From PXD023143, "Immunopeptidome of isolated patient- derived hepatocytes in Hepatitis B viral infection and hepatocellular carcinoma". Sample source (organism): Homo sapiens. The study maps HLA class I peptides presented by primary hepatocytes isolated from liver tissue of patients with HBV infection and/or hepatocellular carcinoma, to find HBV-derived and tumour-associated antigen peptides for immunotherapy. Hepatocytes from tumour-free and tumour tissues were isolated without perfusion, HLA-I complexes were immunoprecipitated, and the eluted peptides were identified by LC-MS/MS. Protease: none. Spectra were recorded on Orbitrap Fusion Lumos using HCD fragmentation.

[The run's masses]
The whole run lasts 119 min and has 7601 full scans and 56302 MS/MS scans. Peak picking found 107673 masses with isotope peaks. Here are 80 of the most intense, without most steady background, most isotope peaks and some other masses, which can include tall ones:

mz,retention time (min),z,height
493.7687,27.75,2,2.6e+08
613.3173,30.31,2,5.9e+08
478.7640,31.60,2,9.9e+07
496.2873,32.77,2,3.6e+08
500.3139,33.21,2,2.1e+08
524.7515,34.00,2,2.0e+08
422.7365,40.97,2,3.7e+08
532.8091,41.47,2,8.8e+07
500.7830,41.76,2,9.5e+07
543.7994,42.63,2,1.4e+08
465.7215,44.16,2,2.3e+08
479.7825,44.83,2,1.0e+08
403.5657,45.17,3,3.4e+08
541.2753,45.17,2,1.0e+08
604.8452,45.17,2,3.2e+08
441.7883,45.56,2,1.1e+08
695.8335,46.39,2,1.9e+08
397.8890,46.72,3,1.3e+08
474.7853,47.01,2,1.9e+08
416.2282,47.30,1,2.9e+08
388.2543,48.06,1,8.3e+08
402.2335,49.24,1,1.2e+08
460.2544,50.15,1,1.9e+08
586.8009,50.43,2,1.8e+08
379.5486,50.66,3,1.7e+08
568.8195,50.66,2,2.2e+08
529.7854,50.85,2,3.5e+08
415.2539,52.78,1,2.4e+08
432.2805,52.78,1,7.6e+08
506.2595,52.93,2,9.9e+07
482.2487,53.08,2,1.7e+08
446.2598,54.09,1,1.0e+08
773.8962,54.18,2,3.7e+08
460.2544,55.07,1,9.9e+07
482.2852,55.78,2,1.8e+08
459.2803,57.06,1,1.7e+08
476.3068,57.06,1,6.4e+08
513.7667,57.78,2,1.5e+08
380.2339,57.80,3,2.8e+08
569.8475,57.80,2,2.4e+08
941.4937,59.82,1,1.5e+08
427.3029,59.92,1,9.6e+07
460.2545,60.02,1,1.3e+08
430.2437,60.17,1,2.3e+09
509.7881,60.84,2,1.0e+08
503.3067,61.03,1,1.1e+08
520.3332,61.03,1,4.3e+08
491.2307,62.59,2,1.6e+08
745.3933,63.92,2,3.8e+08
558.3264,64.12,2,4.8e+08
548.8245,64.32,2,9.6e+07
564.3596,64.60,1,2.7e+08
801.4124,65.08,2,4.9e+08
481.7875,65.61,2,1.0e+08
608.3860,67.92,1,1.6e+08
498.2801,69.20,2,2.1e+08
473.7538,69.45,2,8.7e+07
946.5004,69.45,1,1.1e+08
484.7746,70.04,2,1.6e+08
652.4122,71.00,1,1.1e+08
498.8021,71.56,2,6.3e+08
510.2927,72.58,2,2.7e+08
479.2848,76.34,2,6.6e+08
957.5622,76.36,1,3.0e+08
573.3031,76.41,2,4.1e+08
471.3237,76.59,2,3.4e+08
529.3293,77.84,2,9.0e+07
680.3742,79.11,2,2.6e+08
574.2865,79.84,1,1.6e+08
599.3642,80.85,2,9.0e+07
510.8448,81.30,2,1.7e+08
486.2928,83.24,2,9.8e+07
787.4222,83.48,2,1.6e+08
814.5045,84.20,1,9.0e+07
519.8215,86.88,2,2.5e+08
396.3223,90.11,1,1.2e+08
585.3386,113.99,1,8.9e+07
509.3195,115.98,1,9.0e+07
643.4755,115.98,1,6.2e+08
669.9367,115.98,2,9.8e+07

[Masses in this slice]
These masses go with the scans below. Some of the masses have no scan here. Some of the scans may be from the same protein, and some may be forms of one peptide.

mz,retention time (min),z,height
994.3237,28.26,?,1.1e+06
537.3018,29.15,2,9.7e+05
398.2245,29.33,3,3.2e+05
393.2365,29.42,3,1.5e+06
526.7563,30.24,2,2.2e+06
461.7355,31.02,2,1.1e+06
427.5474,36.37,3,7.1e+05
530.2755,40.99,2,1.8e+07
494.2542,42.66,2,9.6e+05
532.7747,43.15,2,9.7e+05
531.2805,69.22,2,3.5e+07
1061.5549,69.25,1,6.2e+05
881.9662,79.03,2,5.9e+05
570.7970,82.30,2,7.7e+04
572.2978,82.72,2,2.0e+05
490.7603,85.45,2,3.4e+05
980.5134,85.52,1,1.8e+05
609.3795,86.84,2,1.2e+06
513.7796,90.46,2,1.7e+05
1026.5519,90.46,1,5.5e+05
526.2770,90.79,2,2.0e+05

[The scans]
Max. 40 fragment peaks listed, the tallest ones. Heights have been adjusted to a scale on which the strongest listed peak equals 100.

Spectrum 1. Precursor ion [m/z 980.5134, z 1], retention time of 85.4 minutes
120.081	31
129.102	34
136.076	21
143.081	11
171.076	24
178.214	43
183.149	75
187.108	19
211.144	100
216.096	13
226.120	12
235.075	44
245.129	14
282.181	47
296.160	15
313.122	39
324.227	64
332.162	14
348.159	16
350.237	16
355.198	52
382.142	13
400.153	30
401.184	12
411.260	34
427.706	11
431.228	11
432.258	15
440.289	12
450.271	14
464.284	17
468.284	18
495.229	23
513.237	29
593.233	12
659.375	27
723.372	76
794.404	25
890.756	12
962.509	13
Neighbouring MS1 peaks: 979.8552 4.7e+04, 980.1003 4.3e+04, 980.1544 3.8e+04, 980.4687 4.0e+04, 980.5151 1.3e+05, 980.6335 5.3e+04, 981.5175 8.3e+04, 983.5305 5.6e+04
Fragment matches:
y2 313.122
y3 400.153
y4 513.237
y6 723.372
y7 794.404
b2 187.108
b4 355.198
b5 468.284
y3-H2O 382.142
y4-H2O 495.229
y6-CH4SO 659.375
b5-H2O 450.271
a5 440.289
p-H2O 962.509
internal-API 282.181
internal-PIL 324.227
internal-LSM[Oxidation] 348.159
internal-PILS 411.260
F immonium 120.081
Candidates: {"SVAPILSM[Oxidation]F": "confident"}
Source protein: Solute carrier family 12 member 7 (SLC12A7, Q9Y666)

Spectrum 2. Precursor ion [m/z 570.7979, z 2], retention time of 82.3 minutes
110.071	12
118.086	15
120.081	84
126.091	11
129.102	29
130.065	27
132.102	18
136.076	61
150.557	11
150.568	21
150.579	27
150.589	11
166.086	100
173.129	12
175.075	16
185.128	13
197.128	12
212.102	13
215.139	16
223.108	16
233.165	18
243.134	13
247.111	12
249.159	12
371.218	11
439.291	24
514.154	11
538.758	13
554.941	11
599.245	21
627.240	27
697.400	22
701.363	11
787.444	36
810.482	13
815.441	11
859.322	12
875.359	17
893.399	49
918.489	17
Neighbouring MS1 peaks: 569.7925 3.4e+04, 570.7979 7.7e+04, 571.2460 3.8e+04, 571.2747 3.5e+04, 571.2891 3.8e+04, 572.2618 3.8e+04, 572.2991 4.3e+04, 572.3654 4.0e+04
Fragment matches:
y1 166.086
y2 223.108
b6 787.444
b7 918.489
F immonium 120.081
Candidates: {"RQIFLEMGF": "probable"}
Source protein: Phenylalanine--tRNA ligase alpha subunit (FARSA, Q9Y285)

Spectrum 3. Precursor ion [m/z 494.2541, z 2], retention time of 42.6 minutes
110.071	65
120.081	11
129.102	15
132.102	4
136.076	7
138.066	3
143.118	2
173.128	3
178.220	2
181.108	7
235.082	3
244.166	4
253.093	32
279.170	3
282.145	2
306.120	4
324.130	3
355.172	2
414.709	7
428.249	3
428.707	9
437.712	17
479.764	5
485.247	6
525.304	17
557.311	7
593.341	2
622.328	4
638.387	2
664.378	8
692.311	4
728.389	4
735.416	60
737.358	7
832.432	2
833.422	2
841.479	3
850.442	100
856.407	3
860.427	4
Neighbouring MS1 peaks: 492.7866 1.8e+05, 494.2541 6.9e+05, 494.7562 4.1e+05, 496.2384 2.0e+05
Fragment matches:
y1 132.102
y2 279.170
y5 593.341
y6 664.378
y7 735.416
y8 850.442
b2 253.093
b3 324.130
b7^2+ 355.172
b8 856.407
b8^2+ 428.707
y8-H2O 832.432
y8-NH3 833.422
b2-H2O 235.082
b3-H2O 306.120
b7-NH3 692.311
p-H2O^2+ 485.247
H immonium 110.071
F immonium 120.081
Candidates: {"HDAARTGFL": "confident"}
Source protein: Cyclin-dependent kinase 4 inhibitor D (CDKN2D, P55273)

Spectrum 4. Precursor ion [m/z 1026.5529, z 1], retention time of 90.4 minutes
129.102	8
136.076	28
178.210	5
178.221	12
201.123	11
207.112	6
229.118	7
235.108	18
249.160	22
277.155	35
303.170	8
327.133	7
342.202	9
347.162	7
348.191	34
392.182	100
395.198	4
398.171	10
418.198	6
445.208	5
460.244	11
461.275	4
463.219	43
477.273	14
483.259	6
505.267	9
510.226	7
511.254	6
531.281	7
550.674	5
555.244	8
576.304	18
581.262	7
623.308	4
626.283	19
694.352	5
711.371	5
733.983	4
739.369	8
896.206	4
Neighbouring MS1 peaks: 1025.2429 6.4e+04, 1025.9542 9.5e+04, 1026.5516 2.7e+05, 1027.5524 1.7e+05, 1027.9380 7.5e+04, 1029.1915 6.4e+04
Fragment matches:
b2 277.155
b3 392.182
b4 505.267
b6 739.369
a2 249.160
a4 477.273
a6 711.371
internal-LDI 342.202
internal-IYA 348.191
internal-IYAI 461.275
internal-DIYA 463.219
Y immonium 136.076
Candidates: {"YLDIYAIGV": "probable"}
Source protein: Complement C2 (C2, P06681)

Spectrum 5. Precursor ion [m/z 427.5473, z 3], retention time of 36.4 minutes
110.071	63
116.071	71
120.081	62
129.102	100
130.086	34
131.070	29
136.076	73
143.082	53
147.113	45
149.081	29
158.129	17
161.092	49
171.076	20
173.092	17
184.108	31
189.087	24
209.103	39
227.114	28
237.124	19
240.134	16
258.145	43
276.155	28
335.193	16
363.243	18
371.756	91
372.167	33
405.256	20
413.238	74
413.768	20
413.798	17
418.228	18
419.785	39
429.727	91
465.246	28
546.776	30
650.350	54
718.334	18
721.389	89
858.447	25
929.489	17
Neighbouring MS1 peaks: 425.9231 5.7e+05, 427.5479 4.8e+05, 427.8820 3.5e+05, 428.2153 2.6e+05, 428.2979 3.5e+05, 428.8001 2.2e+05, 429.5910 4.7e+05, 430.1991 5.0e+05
Fragment matches:
y1 147.113
y2 276.155
y6 650.350
y7 721.389
y8 858.447
y8^2+ 429.727
y9 929.489
y9^2+ 465.246
y10^2+ 546.776
b2 189.087
y1-H2O 129.102
y1-NH3 130.086
y2-H2O 258.145
b2-H2O 171.076
a2 161.092
internal-AH 209.103
internal-YAH 372.167
H immonium 110.071
F immonium 120.081
Y immonium 136.076
Candidates: {"STYAHAGAFVEK": "confident"}
Source protein: Solute carrier family 12 member 7 (SLC12A7, Q9Y666)

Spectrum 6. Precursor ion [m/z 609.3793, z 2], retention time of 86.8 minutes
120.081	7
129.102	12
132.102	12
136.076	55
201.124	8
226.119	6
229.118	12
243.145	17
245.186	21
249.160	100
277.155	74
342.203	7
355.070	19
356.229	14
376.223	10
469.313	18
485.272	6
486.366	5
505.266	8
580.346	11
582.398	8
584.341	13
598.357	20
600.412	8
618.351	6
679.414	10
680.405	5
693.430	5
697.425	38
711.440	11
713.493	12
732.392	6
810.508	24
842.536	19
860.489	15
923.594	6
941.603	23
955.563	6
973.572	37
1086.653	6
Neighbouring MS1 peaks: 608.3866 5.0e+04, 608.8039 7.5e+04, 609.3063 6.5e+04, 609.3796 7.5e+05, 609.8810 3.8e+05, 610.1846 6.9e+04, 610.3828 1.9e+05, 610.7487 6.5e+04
Fragment matches:
y1 132.102
y2 245.186
y4 486.366
y5 600.412
y6 713.493
y7 842.536
y8 941.603
b2 277.155
b3 376.223
b4 505.266
b5 618.351
b6 732.392
b7 860.489
b8 973.572
b9 1086.653
y8-H2O 923.594
b8-H2O 955.563
a2 249.160
internal-VE-CO 201.124
internal-VE 229.118
internal-NK 243.145
internal-LVE 342.203
internal-INK 356.229
internal-INKI 469.313
internal-EINK 485.272
Y immonium 136.076
Candidates: {"YLVEINKILL": "confident"}
Source protein: Utrophin (UTRN, P46939)

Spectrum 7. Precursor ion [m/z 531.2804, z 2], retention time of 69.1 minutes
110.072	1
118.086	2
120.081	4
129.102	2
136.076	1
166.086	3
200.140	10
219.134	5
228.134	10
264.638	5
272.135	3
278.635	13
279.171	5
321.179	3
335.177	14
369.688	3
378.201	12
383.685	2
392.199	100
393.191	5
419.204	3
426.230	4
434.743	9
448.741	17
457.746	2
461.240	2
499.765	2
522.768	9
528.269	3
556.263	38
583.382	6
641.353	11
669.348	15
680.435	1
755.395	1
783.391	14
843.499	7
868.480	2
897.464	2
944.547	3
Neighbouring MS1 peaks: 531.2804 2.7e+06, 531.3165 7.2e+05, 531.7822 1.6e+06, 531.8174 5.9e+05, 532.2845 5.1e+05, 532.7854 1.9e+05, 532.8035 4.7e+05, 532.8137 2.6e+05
Fragment matches:
y1 166.086
y2 279.171
b2 272.135
b3 419.204
b4 556.263
b4^2+ 278.635
b5 669.348
b5^2+ 335.177
b6 783.391
b6^2+ 392.199
b7^2+ 448.741
b6-NH3^2+ 383.685
a4 528.269
a5 641.353
a6 755.395
p-NH3^2+ 522.768
internal-IN-CO 200.140
internal-IN 228.134
H immonium 110.072
F immonium 120.081
Candidates: {"RDFHINLF": "confident"}
Source protein: Complement C2 (C2, P06681) (or a close relative)
Probably mixed in: KLVELPYTV (2+), giving y1 118.086, y2 219.134, b5 583.382, b6 680.435, b7 843.499, b8 944.547

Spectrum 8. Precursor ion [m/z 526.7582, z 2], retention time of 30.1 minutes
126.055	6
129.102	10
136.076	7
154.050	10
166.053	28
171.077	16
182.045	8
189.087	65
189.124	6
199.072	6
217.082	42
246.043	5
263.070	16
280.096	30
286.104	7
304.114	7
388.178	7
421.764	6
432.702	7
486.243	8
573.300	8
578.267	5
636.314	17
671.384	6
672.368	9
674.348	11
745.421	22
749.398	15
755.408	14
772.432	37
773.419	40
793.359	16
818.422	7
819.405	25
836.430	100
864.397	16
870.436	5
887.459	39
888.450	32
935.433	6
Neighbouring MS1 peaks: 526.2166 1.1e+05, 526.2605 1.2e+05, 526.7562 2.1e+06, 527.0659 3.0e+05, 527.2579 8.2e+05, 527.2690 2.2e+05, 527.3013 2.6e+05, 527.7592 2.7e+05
Fragment matches:
y1 166.053
y2 280.096
y5 636.314
y6 749.398
y7 836.430
b2 217.082
b3 304.114
b5 573.300
b6 674.348
b7 773.419
b8 887.459
y2-NH3 263.070
y7-CH4SO 772.432
y7-H2O 818.422
y7-NH3 819.405
b2-H2O 199.072
b3-H2O 286.104
b7-H2O 755.408
b8-NH3 870.436
a2 189.087
a7 745.421
Candidates: {"SESLRTVNM[Oxidation]": "confident"}
Source protein: Utrophin (UTRN, P46939)

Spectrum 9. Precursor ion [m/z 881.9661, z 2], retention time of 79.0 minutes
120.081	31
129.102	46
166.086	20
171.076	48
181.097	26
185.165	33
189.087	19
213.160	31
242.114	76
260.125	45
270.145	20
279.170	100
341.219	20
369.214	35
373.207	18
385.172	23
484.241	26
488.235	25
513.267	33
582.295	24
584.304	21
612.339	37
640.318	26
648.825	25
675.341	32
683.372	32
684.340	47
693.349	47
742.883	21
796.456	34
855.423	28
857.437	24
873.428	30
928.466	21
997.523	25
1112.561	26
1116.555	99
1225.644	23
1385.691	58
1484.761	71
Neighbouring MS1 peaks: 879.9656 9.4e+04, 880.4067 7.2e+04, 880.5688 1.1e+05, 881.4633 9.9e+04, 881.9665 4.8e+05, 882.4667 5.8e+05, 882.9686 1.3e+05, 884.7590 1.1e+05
Fragment matches:
y1 166.086
y2 279.170
b2 189.087
b3 260.125
b4 373.207
b5 488.235
b9 873.428
b11 1116.555
b14 1385.691
b14^2+ 693.349
b15 1484.761
b15^2+ 742.883
b2-H2O 171.076
b3-H2O 242.114
b9-H2O 855.423
b13-H2O^2+ 648.825
b14-H2O^2+ 684.340
internal-VI-CO 185.165
internal-VI 213.160
internal-PTA 270.145
internal-PTAV 369.214
internal-DPTA 385.172
F immonium 120.081
Candidates: {"TSALDNSLAKDPTAVIF": "confident"}
Source protein: 2-oxoisovalerate dehydrogenase subunit beta, mitochondrial (BCKDHB, P21953)

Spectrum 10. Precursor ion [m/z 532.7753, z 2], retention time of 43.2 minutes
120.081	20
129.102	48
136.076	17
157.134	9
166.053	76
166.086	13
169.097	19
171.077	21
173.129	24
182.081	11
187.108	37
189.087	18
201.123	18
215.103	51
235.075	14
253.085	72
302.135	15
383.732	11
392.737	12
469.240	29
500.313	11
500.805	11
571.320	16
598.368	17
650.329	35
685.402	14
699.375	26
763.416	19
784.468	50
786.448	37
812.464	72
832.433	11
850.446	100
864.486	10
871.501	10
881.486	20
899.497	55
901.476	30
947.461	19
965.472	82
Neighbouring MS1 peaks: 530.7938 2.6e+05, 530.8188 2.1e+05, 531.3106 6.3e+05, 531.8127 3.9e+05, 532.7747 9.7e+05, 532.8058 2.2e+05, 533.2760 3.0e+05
Fragment matches:
y1 166.053
y2 253.085
y5 650.329
y6 763.416
y7 850.446
y8 965.472
b2 215.103
b3 302.135
b5 571.320
b6 699.375
b7 812.464
b8 899.497
y2-CH4SO 189.087
y2-H2O 235.075
y7-CH4SO 786.448
y7-H2O 832.433
y8-CH4SO 901.476
y8-H2O 947.461
b8-H2O 881.486
a2 187.108
a7 784.468
a8 871.501
internal-SL-CO 173.129
internal-SL 201.123
Candidates: {"VDSLRQLSM[Oxidation]": "confident"}
Source protein: Brefeldin A-inhibited guanine nucleotide-exchange protein 1 (ARFGEF1, Q9Y6D6) (or a close relative)

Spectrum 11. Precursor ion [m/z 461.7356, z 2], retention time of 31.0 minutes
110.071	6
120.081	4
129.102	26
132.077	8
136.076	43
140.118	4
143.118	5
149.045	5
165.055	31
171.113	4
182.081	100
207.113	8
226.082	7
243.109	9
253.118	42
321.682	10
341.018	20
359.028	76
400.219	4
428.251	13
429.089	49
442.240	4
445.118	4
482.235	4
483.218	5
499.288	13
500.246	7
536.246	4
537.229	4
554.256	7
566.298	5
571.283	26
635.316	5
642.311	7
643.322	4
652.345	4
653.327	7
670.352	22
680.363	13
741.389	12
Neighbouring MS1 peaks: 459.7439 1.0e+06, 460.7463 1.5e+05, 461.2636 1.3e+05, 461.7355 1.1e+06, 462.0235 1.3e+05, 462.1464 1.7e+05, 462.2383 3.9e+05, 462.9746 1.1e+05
Fragment matches:
y1 182.081
y2 253.118
y6 680.363
b2 243.109
b4 500.246
b5 571.283
b6 670.352
b7 741.389
b2-NH3 226.082
b4-H2O 482.235
b4-NH3 483.218
b5-NH3 554.256
b6-H2O 652.345
b6-NH3 653.327
internal-AV-CO 143.118
internal-AV 171.113
internal-KEAV 428.251
Y immonium 136.076
Candidates: {"NQKEAVAY": "confident"}
Source protein: Antigen peptide transporter 1 (TAP1, Q03518)

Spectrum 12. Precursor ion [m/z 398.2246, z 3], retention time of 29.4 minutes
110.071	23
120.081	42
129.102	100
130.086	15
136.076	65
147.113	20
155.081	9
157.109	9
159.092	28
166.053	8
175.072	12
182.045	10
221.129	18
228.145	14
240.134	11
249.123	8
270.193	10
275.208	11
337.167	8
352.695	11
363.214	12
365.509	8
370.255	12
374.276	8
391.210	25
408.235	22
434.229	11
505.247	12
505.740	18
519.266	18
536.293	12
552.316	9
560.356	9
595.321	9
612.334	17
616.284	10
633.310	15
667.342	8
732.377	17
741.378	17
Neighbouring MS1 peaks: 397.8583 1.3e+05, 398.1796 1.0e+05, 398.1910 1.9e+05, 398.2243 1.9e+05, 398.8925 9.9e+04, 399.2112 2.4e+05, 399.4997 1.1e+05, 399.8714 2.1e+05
Fragment matches:
y1 147.113
y2 275.208
y3 374.276
y4 560.356
b2 228.145
b3 391.210
b4 519.266
b5 633.310
y1-H2O 129.102
y1-NH3 130.086
b5-NH3 616.284
a3 363.214
Y immonium 136.076
W immonium 159.092
Candidates: {"RAYQNWVKK": "confident"}
Source protein: Endothelin-converting enzyme 1 (ECE1, P42892)

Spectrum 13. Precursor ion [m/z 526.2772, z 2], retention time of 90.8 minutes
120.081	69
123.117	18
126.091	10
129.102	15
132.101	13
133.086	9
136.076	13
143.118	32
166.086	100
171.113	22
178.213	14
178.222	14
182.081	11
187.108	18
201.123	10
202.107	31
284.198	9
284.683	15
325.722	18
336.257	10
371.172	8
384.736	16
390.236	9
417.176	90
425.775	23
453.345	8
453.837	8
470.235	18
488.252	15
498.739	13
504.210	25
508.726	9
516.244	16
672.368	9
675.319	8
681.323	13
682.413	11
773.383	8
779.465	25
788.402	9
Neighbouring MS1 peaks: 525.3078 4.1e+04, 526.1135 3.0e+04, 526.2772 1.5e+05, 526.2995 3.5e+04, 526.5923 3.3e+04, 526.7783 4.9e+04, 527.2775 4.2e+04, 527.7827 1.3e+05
Fragment matches:
y1 166.086
y6 681.323
b2 171.113
b3 284.198
b7 672.368
a2 143.118
internal-PGFD 417.176
internal-PGFDV 516.244
F immonium 120.081
Candidates: {"AVISPGFDVF": "probable"}
Source protein: Complement C2 (C2, P06681)

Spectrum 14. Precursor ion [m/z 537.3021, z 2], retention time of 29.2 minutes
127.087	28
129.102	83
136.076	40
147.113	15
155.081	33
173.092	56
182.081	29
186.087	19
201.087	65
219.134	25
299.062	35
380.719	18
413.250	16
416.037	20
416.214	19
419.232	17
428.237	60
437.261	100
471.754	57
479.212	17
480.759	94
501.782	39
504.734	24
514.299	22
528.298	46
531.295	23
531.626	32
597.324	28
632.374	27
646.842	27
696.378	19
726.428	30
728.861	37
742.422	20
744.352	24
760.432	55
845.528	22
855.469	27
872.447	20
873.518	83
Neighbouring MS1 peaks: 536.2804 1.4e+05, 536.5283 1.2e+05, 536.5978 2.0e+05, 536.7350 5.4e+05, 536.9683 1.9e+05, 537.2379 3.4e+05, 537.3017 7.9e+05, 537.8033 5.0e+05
Fragment matches:
y2 219.134
y5 632.374
y6 760.432
y6^2+ 380.719
y7 873.518
y7^2+ 437.261
y8^2+ 501.782
b2 201.087
b6 726.428
b7 855.469
b7^2+ 428.237
b8^2+ 471.754
y6-H2O 742.422
b7-H2O^2+ 419.232
a2 173.092
p-H2O^2+ 528.298
Candidates: {"AELQRKESL": "confident"}
Source protein: Pleckstrin homology domain-containing family M member 1 (PLEKHM1, Q9Y4G2)

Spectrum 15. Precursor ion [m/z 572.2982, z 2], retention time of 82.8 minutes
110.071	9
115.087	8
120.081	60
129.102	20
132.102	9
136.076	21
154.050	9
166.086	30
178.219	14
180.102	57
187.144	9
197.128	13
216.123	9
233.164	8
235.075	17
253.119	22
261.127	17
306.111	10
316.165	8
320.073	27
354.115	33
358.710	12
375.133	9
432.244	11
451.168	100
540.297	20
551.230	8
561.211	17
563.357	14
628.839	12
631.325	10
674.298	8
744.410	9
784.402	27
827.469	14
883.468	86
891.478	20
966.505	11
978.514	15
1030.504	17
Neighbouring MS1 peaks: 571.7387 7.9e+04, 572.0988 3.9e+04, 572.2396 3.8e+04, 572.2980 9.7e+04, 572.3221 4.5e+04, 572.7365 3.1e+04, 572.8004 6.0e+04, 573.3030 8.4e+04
Fragment matches:
y1 166.086
y2 253.119
y6 784.402
y7 883.468
y8 1030.504
b2 261.127
b5 631.325
b5^2+ 316.165
b6 744.410
b7 891.478
b8 978.514
y8-CH4SO 966.505
b2-CH4SO 197.128
p-CH4SO^2+ 540.297
F immonium 120.081
Candidates: {"LM[Oxidation]VDRIFSF": "confident"}
Source protein: Complement C2 (C2, P06681)

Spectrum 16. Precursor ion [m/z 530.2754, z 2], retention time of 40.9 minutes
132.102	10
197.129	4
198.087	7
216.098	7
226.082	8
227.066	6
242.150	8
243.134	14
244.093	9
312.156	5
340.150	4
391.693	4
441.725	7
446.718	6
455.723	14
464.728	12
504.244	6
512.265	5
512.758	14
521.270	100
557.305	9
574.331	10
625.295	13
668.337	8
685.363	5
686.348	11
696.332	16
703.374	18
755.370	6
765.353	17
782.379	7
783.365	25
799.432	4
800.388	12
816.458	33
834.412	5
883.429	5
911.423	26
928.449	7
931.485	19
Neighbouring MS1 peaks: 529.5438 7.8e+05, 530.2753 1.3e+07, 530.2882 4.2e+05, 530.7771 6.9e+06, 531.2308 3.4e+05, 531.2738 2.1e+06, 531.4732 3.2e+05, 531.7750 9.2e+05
Fragment matches:
y1 132.102
y5 574.331
y6 703.374
y7 816.458
y8 931.485
b2 244.093
b7 800.388
b8 928.449
b8^2+ 464.728
y2-H2O 242.150
y2-NH3 243.134
y5-NH3 557.305
y6-H2O 685.363
y6-NH3 686.348
y7-NH3 799.432
b2-H2O 226.082
b2-NH3 227.066
b3-NH3 340.150
b5-NH3 625.295
b6-NH3 696.332
b7-H2O 782.379
b7-NH3 783.365
b7-H2O^2+ 391.693
b8-NH3 911.423
b8-H2O^2+ 455.723
a2 216.098
p-H2O^2+ 521.270
Candidates: {"QDLERASQL": "confident"}
Source protein: Utrophin (UTRN, P46939)

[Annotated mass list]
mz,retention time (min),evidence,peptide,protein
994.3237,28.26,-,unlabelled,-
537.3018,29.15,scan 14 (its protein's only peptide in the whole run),AELQRKESL,PLEKHM1 (rests on one peptide)
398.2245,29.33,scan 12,RAYQNWVKK,ECE1
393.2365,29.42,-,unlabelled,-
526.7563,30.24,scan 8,SESLRTVNM[Oxidation],UTRN
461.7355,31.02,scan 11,NQKEAVAY,TAP1
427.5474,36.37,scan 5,STYAHAGAFVEK,SLC12A7
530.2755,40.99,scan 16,QDLERASQL,UTRN
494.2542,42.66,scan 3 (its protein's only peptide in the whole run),HDAARTGFL,CDKN2D (rests on one peptide)
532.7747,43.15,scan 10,VDSLRQLSM[Oxidation],ARFGEF1 (or a close relative)
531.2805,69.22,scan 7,RDFHINLF,C2 (or a close relative)
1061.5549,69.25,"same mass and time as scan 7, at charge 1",RDFHINLF,C2 (or a close relative)
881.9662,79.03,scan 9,TSALDNSLAKDPTAVIF,BCKDHB
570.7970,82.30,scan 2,RQIFLEMGF,FARSA
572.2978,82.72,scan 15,LM[Oxidation]VDRIFSF,C2
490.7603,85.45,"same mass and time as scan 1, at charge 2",SVAPILSM[Oxidation]F,SLC12A7
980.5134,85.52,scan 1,SVAPILSM[Oxidation]F,SLC12A7
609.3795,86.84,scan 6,YLVEINKILL,UTRN
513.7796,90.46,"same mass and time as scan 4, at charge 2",YLDIYAIGV,C2
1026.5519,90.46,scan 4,YLDIYAIGV,C2
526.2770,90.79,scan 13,AVISPGFDVF,C2

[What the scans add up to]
- Scans 1 and 5: 2 peptides of Solute carrier family 12 member 7 (SLC12A7, Q9Y666). These scans cover residues 381-392 and 576-584 of its 1083 residues.
- Scans 4, 7, 13 and 15: 4 peptides of Complement C2 (C2, P06681). These scans cover residues 279-287, 405-413, 538-547 and 726-733 of its 752 residues. 1 of the peptides could also come from a close relative.
- Scans 6, 8 and 16: 3 peptides of Utrophin (UTRN, P46939). These scans cover residues 1537-1545, 1872-1881 and 2161-2169 of its 3433 residues.